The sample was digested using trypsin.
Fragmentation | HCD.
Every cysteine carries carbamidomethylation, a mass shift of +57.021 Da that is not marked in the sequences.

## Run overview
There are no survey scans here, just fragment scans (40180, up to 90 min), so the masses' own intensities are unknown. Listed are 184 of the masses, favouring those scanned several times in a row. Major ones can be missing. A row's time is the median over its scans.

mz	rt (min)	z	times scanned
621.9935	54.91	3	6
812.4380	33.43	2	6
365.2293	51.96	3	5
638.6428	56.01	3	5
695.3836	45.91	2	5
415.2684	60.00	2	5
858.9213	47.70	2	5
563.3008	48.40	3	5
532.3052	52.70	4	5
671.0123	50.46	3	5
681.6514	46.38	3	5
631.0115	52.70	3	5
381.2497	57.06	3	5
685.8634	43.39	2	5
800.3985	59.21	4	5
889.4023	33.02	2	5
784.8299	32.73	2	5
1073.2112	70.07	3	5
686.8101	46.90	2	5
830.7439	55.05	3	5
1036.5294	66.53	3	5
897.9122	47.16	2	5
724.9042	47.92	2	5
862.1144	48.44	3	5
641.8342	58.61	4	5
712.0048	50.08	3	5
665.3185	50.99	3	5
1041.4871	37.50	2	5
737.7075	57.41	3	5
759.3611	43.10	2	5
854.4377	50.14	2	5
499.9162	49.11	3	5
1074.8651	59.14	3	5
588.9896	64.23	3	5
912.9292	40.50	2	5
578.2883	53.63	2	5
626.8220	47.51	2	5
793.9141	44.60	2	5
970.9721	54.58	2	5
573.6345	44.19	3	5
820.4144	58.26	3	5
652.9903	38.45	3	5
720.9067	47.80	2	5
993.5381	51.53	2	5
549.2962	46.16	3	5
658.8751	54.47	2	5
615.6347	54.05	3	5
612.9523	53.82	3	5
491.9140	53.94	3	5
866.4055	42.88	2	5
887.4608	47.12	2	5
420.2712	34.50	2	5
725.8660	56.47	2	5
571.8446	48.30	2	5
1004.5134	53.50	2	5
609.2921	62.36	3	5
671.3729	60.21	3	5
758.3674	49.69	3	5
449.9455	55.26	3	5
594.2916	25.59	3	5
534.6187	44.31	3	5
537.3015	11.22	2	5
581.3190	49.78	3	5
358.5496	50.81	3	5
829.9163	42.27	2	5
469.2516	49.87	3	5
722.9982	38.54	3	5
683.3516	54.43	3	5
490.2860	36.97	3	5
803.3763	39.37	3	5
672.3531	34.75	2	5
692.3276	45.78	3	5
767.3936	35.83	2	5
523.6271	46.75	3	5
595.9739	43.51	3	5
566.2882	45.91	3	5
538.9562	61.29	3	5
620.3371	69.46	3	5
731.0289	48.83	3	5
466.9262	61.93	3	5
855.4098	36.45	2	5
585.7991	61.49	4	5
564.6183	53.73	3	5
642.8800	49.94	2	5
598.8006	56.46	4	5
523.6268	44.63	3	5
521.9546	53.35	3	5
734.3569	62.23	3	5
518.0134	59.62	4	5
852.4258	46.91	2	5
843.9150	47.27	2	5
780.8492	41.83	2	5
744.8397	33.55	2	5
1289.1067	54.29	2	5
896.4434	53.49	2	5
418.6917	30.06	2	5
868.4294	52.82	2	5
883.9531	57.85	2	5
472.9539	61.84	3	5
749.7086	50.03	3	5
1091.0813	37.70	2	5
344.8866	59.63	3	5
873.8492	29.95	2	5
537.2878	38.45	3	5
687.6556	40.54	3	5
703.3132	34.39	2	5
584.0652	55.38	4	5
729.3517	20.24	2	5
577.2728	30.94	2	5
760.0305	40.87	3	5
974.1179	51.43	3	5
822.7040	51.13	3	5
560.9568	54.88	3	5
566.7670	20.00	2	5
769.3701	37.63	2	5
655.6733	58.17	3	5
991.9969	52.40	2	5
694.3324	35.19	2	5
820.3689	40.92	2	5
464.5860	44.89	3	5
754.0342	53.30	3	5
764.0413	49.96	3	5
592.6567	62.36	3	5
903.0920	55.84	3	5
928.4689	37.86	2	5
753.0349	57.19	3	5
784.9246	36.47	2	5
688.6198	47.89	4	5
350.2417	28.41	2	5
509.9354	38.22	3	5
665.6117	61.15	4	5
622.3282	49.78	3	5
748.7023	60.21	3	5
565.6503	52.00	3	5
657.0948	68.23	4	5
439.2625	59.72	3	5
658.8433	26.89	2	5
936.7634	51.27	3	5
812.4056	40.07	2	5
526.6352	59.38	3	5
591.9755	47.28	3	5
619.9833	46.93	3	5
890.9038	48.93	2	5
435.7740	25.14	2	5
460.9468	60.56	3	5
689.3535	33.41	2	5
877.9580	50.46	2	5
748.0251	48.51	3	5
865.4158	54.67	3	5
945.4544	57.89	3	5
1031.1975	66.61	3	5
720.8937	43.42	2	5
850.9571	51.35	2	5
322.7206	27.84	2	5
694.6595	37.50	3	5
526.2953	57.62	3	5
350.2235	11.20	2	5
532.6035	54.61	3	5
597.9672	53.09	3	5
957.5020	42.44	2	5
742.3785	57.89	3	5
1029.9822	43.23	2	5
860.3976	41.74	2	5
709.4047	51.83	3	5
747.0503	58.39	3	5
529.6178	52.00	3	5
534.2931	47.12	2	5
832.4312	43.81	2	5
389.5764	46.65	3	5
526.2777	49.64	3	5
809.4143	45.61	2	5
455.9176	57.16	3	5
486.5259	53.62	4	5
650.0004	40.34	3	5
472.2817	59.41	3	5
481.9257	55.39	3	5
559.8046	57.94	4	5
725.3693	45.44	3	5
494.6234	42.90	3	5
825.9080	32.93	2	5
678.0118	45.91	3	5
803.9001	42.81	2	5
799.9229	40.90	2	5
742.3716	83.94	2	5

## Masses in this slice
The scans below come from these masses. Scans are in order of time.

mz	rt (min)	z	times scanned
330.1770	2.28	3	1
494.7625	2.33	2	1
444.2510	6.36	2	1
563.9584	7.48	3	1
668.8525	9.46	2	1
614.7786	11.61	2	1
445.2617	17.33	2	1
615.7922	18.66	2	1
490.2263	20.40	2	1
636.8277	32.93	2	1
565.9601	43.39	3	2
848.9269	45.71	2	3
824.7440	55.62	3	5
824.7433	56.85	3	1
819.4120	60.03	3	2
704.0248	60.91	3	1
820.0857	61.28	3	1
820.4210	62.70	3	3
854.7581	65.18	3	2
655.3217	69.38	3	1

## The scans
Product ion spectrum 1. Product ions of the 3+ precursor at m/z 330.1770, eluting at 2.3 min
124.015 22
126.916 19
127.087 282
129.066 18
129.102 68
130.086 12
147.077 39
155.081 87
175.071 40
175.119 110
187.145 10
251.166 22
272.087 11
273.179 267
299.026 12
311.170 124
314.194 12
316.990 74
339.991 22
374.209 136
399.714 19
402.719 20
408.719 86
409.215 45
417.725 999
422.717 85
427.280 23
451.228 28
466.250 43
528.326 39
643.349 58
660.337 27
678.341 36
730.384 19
Fragment ions:
y7++: 417.725
a2: 127.087
y4++: 273.179
y6++: 374.209
y8+++: 311.170
y1: 175.119
b2: 155.081
y7-H2O++: 408.719
y5-NH3: 643.349
y7-NH3++: 409.215
y8++: 466.250
int SS: 175.071
y4-NH3: 528.326
int SS-CO: 147.077
y6-NH3: 730.384
Candidate peptides:
1. GPSSDRTLR | 0.99

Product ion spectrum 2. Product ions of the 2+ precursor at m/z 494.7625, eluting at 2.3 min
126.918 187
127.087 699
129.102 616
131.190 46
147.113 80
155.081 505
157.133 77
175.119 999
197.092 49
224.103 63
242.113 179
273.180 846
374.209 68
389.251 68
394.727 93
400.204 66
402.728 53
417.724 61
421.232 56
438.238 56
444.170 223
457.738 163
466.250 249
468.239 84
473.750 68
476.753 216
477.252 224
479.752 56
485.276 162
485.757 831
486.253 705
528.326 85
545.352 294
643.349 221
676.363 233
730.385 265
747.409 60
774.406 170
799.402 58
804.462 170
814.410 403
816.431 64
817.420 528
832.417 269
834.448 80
Same neutral mass as scan 1, at another charge and at about the same time. The peaks in common include scan 1's b2, y1, y4++, y6++, y7++ and y8++.
Fragment ions:
y1: 175.119
y4++: 273.180
precursor-H2O++: 485.757
precursor-NH3++: 486.253
a2: 127.087
y7-NH3: 817.420
b2: 155.081
b8: 814.410
y4: 545.352
y6-NH3: 730.385
y8++: 466.250
b5: 444.170
y5-NH3: 643.349
b3: 242.113
y8-NH3++: 457.738
y4-NH3: 528.326
y7: 834.448
y3: 389.251
y6++: 374.209
y7-H2O: 816.431
b3-H2O: 224.103
y7++: 417.724
y6: 747.409
Candidate peptides:
1. GPSSDRTLR | 0.99

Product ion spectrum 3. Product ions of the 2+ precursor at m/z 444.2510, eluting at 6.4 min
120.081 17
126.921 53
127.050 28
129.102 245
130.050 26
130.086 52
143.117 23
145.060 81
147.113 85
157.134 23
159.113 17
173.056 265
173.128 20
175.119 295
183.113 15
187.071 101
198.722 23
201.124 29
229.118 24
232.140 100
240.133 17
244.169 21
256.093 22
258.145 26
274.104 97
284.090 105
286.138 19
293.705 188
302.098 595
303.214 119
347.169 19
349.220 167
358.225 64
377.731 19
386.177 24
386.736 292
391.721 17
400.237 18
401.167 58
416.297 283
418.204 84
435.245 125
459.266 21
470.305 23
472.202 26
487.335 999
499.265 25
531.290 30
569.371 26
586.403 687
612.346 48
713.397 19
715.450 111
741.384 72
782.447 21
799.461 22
Fragment ions:
y4: 487.335
y5: 586.403
b3: 302.098
y1: 175.119
y7++: 386.736
y3: 416.297
b2: 173.056
y5++: 293.705
y6-H2O++: 349.220
precursor-H2O++: 435.245
y2: 303.214
y6: 715.450
b3-H2O: 284.090
int GE: 187.071
a3: 274.104
a2: 145.060
y6++: 358.225
b4: 401.167
int EV-CO: 201.124
y5-NH3: 569.371
b5: 472.202
int EV: 229.118
y4-NH3: 470.305
y4++: 244.169
int GEV: 286.138
y7-H2O++: 377.731
Candidate peptides:
1. DGEVALKR | 0.99

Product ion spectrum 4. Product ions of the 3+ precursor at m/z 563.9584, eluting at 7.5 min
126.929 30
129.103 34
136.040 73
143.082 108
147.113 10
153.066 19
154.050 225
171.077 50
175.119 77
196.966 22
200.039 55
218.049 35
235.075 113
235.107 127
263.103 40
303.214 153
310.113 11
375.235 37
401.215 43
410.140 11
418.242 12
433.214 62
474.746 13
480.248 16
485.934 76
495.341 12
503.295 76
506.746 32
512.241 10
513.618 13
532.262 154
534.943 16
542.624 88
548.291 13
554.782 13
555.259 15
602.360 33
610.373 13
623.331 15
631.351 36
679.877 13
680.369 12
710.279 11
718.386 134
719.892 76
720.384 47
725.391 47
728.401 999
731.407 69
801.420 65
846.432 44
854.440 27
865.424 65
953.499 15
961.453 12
Fragment ions:
y12++: 728.401
b2: 235.075
precursor-CH4SO+++: 542.624
y1: 175.119
y4: 503.295
y12+++: 485.934
y12-NH3++: 719.892
y6: 731.407
b2-CH4SO: 171.077
int PIRKDD: 725.391
y7: 846.432
y3: 375.235
y5: 602.360
y10++: 623.331
y11++: 679.877
int PIRK: 495.341
y8: 961.453
Candidate peptides:
1. SM[Oxidation]PIRKDDEVQVTR | 0.99

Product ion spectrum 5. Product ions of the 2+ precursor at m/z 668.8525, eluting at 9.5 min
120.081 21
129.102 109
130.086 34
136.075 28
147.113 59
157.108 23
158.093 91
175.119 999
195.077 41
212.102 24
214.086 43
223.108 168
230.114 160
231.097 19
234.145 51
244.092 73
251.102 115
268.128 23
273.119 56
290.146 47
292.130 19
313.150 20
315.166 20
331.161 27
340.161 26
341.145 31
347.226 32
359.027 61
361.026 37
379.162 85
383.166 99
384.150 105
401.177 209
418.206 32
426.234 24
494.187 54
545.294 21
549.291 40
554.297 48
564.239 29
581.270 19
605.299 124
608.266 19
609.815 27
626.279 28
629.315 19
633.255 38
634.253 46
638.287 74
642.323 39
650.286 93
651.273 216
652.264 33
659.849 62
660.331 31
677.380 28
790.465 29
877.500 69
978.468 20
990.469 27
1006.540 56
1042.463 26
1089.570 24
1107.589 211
Fragment ions:
y10: 1107.589
b2: 230.114
y1-H2O: 129.102
y8: 877.500
precursor-H2O++: 659.849
y1: 147.113
y9: 1006.540
y2: 234.145
y10++: 554.297
y5: 549.291
y1-NH3: 130.086
y3: 347.226
y7: 790.465
y6: 677.380
y11-NH3++: 609.815
b9: 990.469
b3: 331.161
b2-H2O: 212.102
y10-H2O: 1089.570
y10-H2O++: 545.294
b3-H2O: 313.150
Candidate peptides:
1. TQTESLKSDLSK | 0.99

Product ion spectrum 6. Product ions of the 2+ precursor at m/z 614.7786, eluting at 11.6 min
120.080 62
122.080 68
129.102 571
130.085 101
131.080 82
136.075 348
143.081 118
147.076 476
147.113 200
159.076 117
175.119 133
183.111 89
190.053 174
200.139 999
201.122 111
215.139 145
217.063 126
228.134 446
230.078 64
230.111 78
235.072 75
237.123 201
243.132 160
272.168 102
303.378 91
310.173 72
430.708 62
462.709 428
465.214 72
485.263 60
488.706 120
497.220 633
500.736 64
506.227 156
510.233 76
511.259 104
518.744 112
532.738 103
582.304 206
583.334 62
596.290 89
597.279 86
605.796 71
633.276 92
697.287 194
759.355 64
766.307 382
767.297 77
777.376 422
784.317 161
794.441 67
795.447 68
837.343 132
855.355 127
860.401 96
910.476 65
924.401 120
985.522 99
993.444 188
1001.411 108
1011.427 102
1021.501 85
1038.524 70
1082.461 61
Fragment ions:
a2: 200.139
b8-H2O++: 497.220
y2: 147.076
b2: 228.134
b7++: 462.709
b6: 777.376
imm. Y: 136.075
b8-H2O: 993.444
b8++: 506.227
int M[Oxidation]S-H2O: 217.063
b7: 924.401
int AA: 143.081
int SA: 159.076
y9: 1001.411
b9-H2O++: 532.738
b8: 1011.427
b5-H2O: 596.290
b5-NH3: 597.279
int SA-CO: 131.080
int SAA: 230.111
int M[Oxidation]S: 235.072
b6-H2O: 759.355
b9: 1082.461
b4: 485.263
Candidate peptides:
1. NIKEEYM[Oxidation]SAAG | 0.98

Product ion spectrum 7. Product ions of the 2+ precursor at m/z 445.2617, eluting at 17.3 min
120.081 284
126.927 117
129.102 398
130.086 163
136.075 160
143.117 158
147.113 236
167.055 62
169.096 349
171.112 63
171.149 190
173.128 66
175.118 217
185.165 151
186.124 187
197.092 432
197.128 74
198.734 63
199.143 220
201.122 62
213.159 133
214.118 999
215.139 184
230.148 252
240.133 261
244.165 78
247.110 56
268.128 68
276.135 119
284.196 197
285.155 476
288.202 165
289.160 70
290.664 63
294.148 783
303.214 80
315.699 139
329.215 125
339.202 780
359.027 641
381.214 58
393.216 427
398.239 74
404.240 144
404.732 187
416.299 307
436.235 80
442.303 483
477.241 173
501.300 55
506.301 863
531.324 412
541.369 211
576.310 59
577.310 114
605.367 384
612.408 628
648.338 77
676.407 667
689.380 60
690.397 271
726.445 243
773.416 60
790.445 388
Fragment ions:
b2: 214.118
y4: 506.301
y2: 294.148
y6: 676.407
y6-CH4SO: 612.408
y4-CH4SO: 442.303
b3: 285.155
b2-NH3: 197.092
y3: 393.216
y1-H2O: 129.102
y7: 790.445
y5: 605.367
y2-CH4SO: 230.148
y7-CH4SO: 726.445
y1: 147.113
y5-CH4SO: 541.369
int AVL: 284.196
a2: 186.124
y1-NH3: 130.086
y3-CH4SO: 329.215
y2-H2O: 276.135
int NAVL: 398.239
b3-NH3: 268.128
y7-NH3: 773.416
Candidate peptides:
1. VNAVLVM[Oxidation]K | 0.99

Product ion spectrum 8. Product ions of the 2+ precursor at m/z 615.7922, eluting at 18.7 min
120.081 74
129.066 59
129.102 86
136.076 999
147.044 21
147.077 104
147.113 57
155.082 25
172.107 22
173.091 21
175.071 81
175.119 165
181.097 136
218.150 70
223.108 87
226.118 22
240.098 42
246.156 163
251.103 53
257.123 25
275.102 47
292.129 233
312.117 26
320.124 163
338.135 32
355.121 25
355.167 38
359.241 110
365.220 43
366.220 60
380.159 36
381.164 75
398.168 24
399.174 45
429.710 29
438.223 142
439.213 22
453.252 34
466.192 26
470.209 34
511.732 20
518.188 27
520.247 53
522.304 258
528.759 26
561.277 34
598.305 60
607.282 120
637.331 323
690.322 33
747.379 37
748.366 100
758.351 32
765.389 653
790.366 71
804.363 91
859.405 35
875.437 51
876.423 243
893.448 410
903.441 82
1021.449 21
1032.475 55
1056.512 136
Fragment ions:
imm. Y: 136.076
y6: 765.389
y7: 893.448
y5: 637.331
y4: 522.304
y7-NH3: 876.423
int YQ: 292.129
y1: 175.119
y2: 246.156
b3-H2O: 320.124
y7-H2O++: 438.223
y8: 1056.512
precursor-NH3++: 607.282
y3: 359.241
a2: 147.077
y6-NH3: 748.366
int SY-CO: 223.108
b2: 175.071
y8-NH3++: 520.247
int SY: 251.103
y7-H2O: 875.437
y6-H2O: 747.379
b3: 338.135
y8++: 528.759
b4: 466.192
int QQ: 257.123
Candidate peptides:
1. SSYQQDYLAR | 0.99
Another precursor seems to contribute: QAEVNEAWER, charge 2, m/z 616.29; its peaks: y4 561.277, y5 690.322, y6 804.363, y8 1032.475

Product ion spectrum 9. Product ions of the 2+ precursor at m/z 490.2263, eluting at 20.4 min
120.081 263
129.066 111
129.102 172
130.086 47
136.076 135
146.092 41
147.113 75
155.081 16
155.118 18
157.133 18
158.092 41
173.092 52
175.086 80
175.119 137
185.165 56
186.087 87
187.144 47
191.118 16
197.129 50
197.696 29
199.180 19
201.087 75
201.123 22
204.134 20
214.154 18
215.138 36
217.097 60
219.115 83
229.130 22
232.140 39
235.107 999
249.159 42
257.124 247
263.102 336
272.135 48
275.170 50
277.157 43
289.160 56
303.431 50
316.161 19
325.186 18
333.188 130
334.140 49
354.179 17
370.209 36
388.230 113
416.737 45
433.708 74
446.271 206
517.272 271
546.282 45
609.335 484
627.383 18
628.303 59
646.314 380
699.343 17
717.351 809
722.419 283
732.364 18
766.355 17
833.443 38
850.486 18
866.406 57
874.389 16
Fragment ions:
a2: 235.107
y6: 717.351
y5: 646.314
b2: 263.102
y4: 517.272
imm. F: 120.081
y1: 175.119
y3: 388.230
int AE: 201.087
y5-H2O: 628.303
y2: 289.160
int AE-CO: 173.092
b3: 334.140
y2-NH3: 272.135
y1-NH3: 158.092
y6-H2O: 699.343
Candidate peptides:
1. DFAEEVNR | 0.99
Another precursor seems to contribute: AGQLYITGR, charge 2, m/z 489.77; its peaks: b2 129.066, y2 232.140, b3 257.124, y3 333.188, b4 370.209, y4 446.271, y5 609.335, y6 722.419

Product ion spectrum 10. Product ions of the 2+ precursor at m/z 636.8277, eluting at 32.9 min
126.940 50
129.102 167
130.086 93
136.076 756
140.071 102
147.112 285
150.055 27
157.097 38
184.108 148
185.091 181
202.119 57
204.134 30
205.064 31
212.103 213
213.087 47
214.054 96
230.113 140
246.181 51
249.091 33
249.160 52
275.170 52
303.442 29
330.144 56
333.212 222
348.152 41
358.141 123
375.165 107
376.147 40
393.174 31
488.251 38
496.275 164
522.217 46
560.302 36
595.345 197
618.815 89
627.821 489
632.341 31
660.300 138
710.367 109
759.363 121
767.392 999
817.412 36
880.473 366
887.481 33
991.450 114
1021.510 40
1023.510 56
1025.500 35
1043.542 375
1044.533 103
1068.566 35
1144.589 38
Fragment ions:
y7: 767.392
imm. Y: 136.076
precursor-H2O++: 627.821
y9: 1043.542
y8: 880.473
y1: 147.112
y3: 333.212
b2-H2O: 212.103
y5: 595.345
y1-H2O: 129.102
y4: 496.275
b2: 230.113
b6-H2O: 660.300
b7-H2O: 759.363
y6: 710.367
b3-H2O: 375.165
y1-NH3: 130.086
a2: 202.119
y2: 246.181
b2-NH3: 213.087
b3-NH3: 376.147
y10: 1144.589
b4-H2O: 488.251
b3: 393.174
Candidate peptides:
1. QTYLGDVYSVK | 0.99

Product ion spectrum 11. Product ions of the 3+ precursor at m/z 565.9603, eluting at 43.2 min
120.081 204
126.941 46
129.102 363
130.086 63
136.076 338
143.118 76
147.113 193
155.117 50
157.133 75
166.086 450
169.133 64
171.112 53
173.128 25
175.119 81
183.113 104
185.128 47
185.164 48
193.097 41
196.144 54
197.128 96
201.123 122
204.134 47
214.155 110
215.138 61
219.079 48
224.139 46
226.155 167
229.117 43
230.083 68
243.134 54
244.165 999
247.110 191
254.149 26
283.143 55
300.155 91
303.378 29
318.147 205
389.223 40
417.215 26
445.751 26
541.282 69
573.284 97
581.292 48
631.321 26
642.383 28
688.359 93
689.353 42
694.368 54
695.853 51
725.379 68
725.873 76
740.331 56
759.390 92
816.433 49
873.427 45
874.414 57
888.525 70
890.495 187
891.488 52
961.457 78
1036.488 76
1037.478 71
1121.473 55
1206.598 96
Fragment ions:
y2: 244.165
y1-H2O: 129.102
imm. Y: 136.076
b3: 318.147
y1: 147.113
b2: 247.110
y2-H2O: 226.155
b2-CH4SO: 183.113
y13++: 725.379
y1-NH3: 130.086
a4: 389.223
b3-CH4SO: 254.149
b4: 417.215
y11-H2O++: 631.321
Candidate peptides:
1. VM[Oxidation]AVYNSVKDITDPK | 0.95

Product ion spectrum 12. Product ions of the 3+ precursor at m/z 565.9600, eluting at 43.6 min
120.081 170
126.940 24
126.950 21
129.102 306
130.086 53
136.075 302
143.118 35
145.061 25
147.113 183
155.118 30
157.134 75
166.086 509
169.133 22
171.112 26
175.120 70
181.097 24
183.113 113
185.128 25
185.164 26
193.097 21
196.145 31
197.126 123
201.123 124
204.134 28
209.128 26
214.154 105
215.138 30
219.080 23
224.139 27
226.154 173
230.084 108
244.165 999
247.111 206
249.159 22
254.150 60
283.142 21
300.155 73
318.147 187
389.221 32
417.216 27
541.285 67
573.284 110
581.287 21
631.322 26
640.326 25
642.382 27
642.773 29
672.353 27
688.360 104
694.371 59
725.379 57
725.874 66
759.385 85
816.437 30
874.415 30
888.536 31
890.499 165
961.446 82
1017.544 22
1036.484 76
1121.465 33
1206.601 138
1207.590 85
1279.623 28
Same precursor as scan 11 and at about the same time. The peaks in common include that scan's b2, b3, b4, y1, y2 and y13++.
Fragment ions:
y2: 244.165
y1-H2O: 129.102
imm. Y: 136.075
b2: 247.111
b3: 318.147
y1: 147.113
y2-H2O: 226.154
b2-CH4SO: 183.113
b3-CH4SO: 254.150
y13++: 725.379
y1-NH3: 130.086
a4: 389.221
y7: 816.437
b4: 417.216
y11-H2O++: 631.322
y11++: 640.326
Candidate peptides:
1. VM[Oxidation]AVYNSVKDITDPK | 0.95

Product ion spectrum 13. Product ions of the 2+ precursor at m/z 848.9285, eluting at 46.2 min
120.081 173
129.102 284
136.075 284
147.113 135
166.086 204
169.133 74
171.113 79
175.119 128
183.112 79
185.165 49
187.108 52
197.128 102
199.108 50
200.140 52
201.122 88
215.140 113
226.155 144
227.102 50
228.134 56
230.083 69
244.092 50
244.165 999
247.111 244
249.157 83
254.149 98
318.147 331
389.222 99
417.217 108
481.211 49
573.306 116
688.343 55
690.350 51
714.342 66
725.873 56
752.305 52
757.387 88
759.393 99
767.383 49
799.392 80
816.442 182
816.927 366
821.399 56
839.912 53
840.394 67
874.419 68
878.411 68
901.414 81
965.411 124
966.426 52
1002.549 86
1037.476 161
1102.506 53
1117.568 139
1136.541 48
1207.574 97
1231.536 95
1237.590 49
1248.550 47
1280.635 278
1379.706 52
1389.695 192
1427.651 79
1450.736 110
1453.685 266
Compared with scan 11, the neutral mass is about 0.98 Da heavier. Recurring here: that scan's b2, b3, b4, y1 and y2. Shifted by that mass, divided by the ion's charge: that scan's y13++ to 725.873.
Fragment ions:
y2: 244.165
precursor-CH4SO++: 816.927
b3: 318.147
imm. Y: 136.075
y1-H2O: 129.102
y11: 1280.635
b13: 1453.685
b2: 247.111
b13-CH4SO: 1389.695
y7: 816.442
y2-H2O: 226.155
y10: 1117.568
y1: 147.113
int IT: 215.140
y13: 1450.736
b4: 417.217
int IT-H2O: 197.128
a4: 389.222
b3-CH4SO: 254.149
y9: 1002.549
y14++: 799.392
int AV: 171.113
b2-CH4SO: 183.112
y13++: 725.873
y6: 688.343
precursor-H2O++: 839.912
y12: 1379.706
int SV: 187.108
y12++: 690.350
int M[Oxidation]AVY: 481.211
Candidate peptides:
1. VM[Oxidation]AVYN[Deamidated]SVKDITDPK | 0.99

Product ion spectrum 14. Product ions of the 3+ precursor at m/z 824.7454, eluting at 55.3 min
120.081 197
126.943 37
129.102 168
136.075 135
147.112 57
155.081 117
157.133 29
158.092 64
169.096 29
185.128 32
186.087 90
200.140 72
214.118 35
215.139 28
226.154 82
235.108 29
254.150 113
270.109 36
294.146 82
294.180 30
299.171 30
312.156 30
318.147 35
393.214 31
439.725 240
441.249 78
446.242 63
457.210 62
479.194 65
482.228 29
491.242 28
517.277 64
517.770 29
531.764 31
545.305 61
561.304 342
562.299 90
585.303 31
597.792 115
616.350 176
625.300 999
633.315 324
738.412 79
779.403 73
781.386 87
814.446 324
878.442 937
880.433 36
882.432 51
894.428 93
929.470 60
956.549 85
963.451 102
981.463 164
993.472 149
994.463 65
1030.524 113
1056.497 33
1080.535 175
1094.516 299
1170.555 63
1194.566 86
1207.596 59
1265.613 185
Fragment ions:
y5: 625.300
y8: 878.442
y5-CH4SO: 561.304
b12++: 633.315
y8-CH4SO: 814.446
y10: 1094.516
y8++: 439.725
b12: 1265.613
b6: 616.350
b10: 1080.535
y1-H2O: 129.102
b9: 981.463
y9: 993.472
imm. Y: 136.075
int PG: 155.081
b11++: 597.792
int PGV: 254.150
b9-H2O: 963.451
b8: 894.428
int NA: 186.087
y7: 781.386
b11: 1194.566
y2: 294.146
b7: 779.403
b2: 200.140
int PAYM[Oxidation]: 479.194
int NA-CO: 158.092
b5: 517.277
b4: 446.242
y3: 457.210
y9-CH4SO: 929.470
y11: 1207.596
y1: 147.112
int DPG: 270.109
int VM[Oxidation]A: 318.147
int VN: 214.118
int AI: 185.128
y3-CH4SO: 393.214
int PGVPAY: 585.303
b10-H2O++: 531.764
int NAI: 299.171
int PA: 169.096
b9-H2O++: 482.228
int AI-CO: 157.133
int AY: 235.108
int IT: 215.139
b9++: 491.242
Candidate peptides:
1. AKVM[Oxidation]AVYDSVNAITDPGVPAYM[Oxidation]K | 0.99

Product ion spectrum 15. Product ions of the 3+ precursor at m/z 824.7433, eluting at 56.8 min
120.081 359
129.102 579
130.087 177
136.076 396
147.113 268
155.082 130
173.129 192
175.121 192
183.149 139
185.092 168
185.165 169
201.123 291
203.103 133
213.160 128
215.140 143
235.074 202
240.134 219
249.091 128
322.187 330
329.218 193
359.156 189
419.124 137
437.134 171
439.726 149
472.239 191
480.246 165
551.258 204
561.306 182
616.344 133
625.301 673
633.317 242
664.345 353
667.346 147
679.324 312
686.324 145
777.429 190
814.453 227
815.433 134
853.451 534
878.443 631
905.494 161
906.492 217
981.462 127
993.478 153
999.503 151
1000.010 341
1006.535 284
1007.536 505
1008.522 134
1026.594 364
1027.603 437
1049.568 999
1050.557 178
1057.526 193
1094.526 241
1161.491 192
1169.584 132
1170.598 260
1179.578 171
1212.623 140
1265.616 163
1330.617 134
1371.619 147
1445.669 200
Same precursor as scan 14, but 2 min later. Shared peaks include that scan's b12, b12++, y1, y5, y8, y8++, y9 and y10.
Fragment ions:
y5: 625.301
y8: 878.443
y1-H2O: 129.102
imm. Y: 136.076
b20-NH3++: 1000.010
y1: 147.113
b12++: 633.317
y10: 1094.526
y5-CH4SO: 561.306
y1-NH3: 130.087
b12: 1265.616
y9: 993.478
b20-H2O++: 999.503
y8++: 439.726
b20++: 1008.522
b6: 616.344
b9: 981.462
Candidate peptides:
1. AKVM[Oxidation]AVYDSVNAITDPGVPAYM[Oxidation]K | 0.90

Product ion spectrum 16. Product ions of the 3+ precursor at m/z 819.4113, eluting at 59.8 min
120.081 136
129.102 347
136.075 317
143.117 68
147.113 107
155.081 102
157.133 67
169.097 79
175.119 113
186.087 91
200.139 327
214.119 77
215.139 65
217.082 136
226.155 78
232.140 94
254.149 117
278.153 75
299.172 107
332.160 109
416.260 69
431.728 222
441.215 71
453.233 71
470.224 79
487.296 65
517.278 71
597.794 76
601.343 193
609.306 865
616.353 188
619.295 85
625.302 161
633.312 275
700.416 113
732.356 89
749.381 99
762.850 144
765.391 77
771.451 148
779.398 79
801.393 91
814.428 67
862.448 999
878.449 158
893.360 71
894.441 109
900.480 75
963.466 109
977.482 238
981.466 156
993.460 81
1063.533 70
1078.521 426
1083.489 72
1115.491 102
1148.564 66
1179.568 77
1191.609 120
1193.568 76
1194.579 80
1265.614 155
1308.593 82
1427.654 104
Against scan 15, the neutral mass is about 16.00 Da lighter. The peaks in common include scan 15's b6, b9, b12, b12++ and y1. Moved by the same mass, divided by the ion's charge: scan 15's y5 to 609.306, y8 to 862.448, y8++ to 431.728, y9 to 977.482, y10 to 1078.521.
Fragment ions:
y8: 862.448
y5: 609.306
y10: 1078.521
y1-H2O: 129.102
b2: 200.139
imm. Y: 136.075
b12++: 633.312
y9: 977.482
y8++: 431.728
b6: 616.353
b9: 981.466
b12: 1265.614
int TD: 217.082
y11: 1191.609
int PGV: 254.149
b9-H2O: 963.466
b8: 894.441
int PAY: 332.160
int NAI: 299.172
y1: 147.113
int PG: 155.081
int NA: 186.087
b11: 1194.579
int PA: 169.097
int VN: 214.119
y7: 765.391
b11++: 597.794
y2: 278.153
b5: 517.278
y3: 441.215
int IT: 215.139
Candidate peptides:
1. AKVM[Oxidation]AVYDSVNAITDPGVPAYMK | 0.99

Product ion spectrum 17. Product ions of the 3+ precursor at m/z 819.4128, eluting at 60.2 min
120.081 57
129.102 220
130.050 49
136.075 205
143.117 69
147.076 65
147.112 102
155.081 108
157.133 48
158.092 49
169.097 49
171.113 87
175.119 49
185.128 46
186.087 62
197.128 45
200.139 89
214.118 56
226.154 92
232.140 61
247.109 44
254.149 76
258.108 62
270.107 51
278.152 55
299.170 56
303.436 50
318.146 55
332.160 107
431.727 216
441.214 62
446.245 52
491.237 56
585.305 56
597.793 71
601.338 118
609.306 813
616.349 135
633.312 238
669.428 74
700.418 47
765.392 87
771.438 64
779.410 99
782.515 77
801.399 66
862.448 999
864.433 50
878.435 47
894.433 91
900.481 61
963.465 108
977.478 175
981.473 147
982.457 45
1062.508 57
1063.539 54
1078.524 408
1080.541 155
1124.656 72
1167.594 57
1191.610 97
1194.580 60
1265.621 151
The same precursor as scan 16 and at about the same time. Recurring here: that scan's y3, y5, y7, y8, y8++, y9, y10 and y11.
Fragment ions:
y8: 862.448
y5: 609.306
y10: 1078.524
b12++: 633.312
y1-H2O: 129.102
y8++: 431.727
imm. Y: 136.075
y9: 977.478
b10: 1080.541
b12: 1265.621
b9: 981.473
b6: 616.349
int PG: 155.081
b9-H2O: 963.465
int PAY: 332.160
y1: 147.112
b7: 779.410
y11: 1191.610
b8: 894.433
b2: 200.139
y7: 765.392
int AV: 171.113
int PGV: 254.149
b11++: 597.793
int AV-CO: 143.117
int NA: 186.087
y3: 441.214
b11: 1194.580
b9++: 491.237
int VN: 214.118
int NAI: 299.170
int PGVPAY: 585.305
int VM[Oxidation]A: 318.146
y2: 278.152
b4: 446.245
int DPG: 270.107
int PA: 169.097
int NA-CO: 158.092
int AI-CO: 157.133
int AI: 185.128
int VP: 197.128
int VM[Oxidation]: 247.109
Candidate peptides:
1. AKVM[Oxidation]AVYDSVNAITDPGVPAYMK | 0.99

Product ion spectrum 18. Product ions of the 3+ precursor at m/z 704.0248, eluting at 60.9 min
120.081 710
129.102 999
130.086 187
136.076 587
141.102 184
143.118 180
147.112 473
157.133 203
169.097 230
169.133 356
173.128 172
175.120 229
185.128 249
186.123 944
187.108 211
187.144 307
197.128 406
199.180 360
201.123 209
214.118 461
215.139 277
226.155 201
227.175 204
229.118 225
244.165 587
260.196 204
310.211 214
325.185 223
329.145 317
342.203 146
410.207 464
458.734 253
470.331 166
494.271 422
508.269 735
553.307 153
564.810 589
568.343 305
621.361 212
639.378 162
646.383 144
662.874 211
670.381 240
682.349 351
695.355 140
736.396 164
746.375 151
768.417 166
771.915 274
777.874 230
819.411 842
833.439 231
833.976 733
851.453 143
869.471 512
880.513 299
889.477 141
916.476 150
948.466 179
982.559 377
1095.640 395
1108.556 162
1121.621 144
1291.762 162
Fragment ions:
y1-H2O: 129.102
a2: 186.123
y1: 147.112
b2: 214.118
precursor-CH4SO+++: 682.349
b3: 329.145
y3++: 187.144
y7-H2O: 833.439
y13++: 777.874
y2: 260.196
y1-NH3: 130.086
y16++: 948.466
y4: 470.331
y9: 1108.556
y16-CH4SO++: 916.476
y7: 851.453
Candidate peptides:
1. NVDLLADM[Oxidation]IQEHDEPILK isolated at M+1 | 0.99

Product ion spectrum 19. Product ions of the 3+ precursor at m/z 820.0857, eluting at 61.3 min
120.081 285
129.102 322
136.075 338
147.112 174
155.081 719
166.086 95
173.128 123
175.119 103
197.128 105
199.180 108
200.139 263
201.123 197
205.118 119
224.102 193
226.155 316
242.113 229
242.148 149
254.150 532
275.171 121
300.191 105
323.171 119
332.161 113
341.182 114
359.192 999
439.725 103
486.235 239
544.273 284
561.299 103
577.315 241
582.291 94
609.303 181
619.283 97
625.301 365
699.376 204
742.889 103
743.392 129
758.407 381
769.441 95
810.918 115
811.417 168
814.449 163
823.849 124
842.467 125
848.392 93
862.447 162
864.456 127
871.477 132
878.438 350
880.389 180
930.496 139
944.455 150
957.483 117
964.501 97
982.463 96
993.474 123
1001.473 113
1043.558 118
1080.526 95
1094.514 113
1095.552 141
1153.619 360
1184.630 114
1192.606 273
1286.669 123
Fragment ions:
y5: 625.301
b8: 878.438
imm. Y: 136.075
y1-H2O: 129.102
b2: 200.139
y1: 147.112
y8-CH4SO: 814.449
y9: 993.474
y10: 1094.514
b8++: 439.725
y5-CH4SO: 561.299
Candidate peptides:
1. AKVMAVYDSVNAITDPGVPAYM[Oxidation]K isolated at M+2 | 0.65
2. something unlisted | 0.35

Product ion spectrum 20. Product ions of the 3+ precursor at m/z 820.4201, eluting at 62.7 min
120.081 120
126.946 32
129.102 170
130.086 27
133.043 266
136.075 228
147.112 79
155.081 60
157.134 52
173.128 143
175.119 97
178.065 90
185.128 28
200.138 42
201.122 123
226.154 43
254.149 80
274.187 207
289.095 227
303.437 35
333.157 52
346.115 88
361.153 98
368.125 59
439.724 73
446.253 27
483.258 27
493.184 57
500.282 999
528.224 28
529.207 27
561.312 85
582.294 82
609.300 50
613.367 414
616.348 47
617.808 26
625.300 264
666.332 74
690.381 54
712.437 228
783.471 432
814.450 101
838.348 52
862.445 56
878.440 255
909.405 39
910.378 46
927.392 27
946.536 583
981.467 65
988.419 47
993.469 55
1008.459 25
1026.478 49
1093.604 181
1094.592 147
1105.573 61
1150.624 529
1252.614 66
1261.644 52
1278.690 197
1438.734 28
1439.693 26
Fragment ions: none
Candidate peptides: unidentified

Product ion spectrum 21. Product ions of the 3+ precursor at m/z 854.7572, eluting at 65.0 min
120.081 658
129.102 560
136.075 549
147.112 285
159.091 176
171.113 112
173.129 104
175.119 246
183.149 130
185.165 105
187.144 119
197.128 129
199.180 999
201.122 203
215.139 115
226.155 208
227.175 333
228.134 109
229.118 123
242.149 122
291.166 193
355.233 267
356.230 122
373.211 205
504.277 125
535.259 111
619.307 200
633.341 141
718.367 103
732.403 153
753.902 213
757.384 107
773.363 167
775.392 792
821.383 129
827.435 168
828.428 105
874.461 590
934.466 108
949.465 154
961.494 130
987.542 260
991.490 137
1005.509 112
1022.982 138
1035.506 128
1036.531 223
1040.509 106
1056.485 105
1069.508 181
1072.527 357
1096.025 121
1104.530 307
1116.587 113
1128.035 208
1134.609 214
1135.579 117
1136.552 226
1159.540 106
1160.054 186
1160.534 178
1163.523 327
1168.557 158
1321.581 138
Fragment ions:
a2: 199.180
y8: 775.392
imm. F: 120.081
y9: 874.461
y1-H2O: 129.102
imm. Y: 136.075
b2: 227.175
y19++: 1104.530
y1: 147.112
b3: 355.233
y10: 987.542
b19++: 1136.552
y11: 1134.609
y14++: 753.902
b19-NH3++: 1128.035
int PK: 226.155
y4-NH3: 373.211
y6: 619.307
y3: 291.166
y15++: 827.435
y20++: 1168.557
y17++: 949.465
int PKM[Oxidation]FL: 633.341
y18++: 1022.982
y5: 504.277
int IQ: 242.149
y11-H2O: 1116.587
y8-H2O: 757.384
y20-H2O++: 1159.540
b8: 1056.485
y7: 718.367
Candidate peptides:
1. LIQYM[Oxidation]DEFPKM[Oxidation]FLVGVDNVGSK | 0.99

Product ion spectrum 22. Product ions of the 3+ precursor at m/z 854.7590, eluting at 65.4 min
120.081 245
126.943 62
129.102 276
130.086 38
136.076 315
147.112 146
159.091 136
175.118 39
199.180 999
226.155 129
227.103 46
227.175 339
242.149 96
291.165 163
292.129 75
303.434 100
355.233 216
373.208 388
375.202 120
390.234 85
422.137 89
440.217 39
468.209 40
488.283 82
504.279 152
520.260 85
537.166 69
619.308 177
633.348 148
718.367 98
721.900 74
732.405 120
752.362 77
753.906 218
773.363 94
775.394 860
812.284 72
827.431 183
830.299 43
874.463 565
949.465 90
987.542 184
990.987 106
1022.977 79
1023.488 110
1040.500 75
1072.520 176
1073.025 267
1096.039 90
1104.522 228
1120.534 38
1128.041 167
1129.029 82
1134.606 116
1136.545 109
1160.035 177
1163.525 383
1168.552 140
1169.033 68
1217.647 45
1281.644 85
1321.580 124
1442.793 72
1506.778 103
The same precursor as scan 21 and at about the same time. The peaks in common include that scan's y10, y11, y14++, y15++, y17++, y18++, y19++ and y20++.
Fragment ions:
a2: 199.180
y8: 775.394
y9: 874.463
y4-NH3: 373.208
b2: 227.175
imm. Y: 136.076
y1-H2O: 129.102
y19-CH4SO++ isotope: 1073.025
imm. F: 120.081
y19++: 1104.522
y14++: 753.906
b3: 355.233
y10: 987.542
y15++: 827.431
y20-NH3++: 1160.035
y6: 619.308
y19-CH4SO++: 1072.520
b19-NH3++: 1128.041
y3: 291.165
y5: 504.279
y1: 147.112
y20++: 1168.552
int PK: 226.155
y11: 1134.606
b19++: 1136.545
y18-CH4SO++: 990.987
y14: 1506.778
y7: 718.367
int IQ: 242.149
y17++: 949.465
b10: 1281.644
y4: 390.234
int FPKM[Oxidation]: 520.260
y18++: 1022.977
int QY: 292.129
y14-CH4SO++: 721.900
y14-CH4SO: 1442.793
y12-CH4SO: 1217.647
y1-NH3: 130.086
Candidate peptides:
1. LIQYM[Oxidation]DEFPKM[Oxidation]FLVGVDNVGSK | 0.99

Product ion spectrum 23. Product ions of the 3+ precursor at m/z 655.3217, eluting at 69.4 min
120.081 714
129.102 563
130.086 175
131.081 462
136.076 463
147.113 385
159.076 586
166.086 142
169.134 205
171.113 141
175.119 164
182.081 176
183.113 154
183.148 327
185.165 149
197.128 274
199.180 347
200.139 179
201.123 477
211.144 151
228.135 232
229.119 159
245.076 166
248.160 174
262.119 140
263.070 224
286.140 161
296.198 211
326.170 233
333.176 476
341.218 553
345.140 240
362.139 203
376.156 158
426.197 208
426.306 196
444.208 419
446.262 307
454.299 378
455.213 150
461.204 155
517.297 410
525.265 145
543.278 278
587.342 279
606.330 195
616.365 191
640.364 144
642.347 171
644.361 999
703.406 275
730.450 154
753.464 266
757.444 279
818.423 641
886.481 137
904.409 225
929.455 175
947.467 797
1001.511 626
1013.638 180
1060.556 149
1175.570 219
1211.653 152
Fragment ions:
y9: 947.467
y8: 818.423
b2: 159.076
y1-H2O: 129.102
int VAIG: 341.218
y3: 333.176
a2: 131.081
b5: 444.208
y5: 517.297
y1: 147.113
y4: 446.262
b6: 543.278
y7: 703.406
b4: 345.140
b9: 904.409
y11: 1175.570
b5-H2O: 426.197
int VM[Oxidation]D: 362.139
y6: 616.365
y9-H2O: 929.455
y1-NH3: 130.086
b7: 642.347
int ADV: 286.140
int M[Oxidation]DL: 376.156
int VVM[Oxidation]D: 461.204
y10: 1060.556
b6-H2O: 525.265
Candidate peptides:
1. SAADVVVM[Oxidation]DLEDSVAIGEK | 0.99

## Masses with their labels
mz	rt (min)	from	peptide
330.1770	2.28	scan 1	GPSSDRTLR
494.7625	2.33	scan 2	GPSSDRTLR
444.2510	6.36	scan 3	DGEVALKR
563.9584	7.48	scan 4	SM[Oxidation]PIRKDDEVQVTR
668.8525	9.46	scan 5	TQTESLKSDLSK
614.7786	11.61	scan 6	NIKEEYM[Oxidation]SAAG
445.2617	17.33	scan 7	VNAVLVM[Oxidation]K
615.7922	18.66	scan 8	SSYQQDYLAR
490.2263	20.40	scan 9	DFAEEVNR
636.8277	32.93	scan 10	QTYLGDVYSVK
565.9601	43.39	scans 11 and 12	VM[Oxidation]AVYNSVKDITDPK
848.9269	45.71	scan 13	VM[Oxidation]AVYN[Deamidated]SVKDITDPK
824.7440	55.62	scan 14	AKVM[Oxidation]AVYDSVNAITDPGVPAYM[Oxidation]K
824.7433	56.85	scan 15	AKVM[Oxidation]AVYDSVNAITDPGVPAYM[Oxidation]K
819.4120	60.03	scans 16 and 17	AKVM[Oxidation]AVYDSVNAITDPGVPAYMK
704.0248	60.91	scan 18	NVDLLADM[Oxidation]IQEHDEPILK isolated at M+1
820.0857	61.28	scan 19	AKVMAVYDSVNAITDPGVPAYM[Oxidation]K isolated at M+2 (uncertain)
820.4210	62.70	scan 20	unknown
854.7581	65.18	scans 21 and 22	LIQYM[Oxidation]DEFPKM[Oxidation]FLVGVDNVGSK
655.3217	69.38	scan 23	SAADVVVM[Oxidation]DLEDSVAIGEK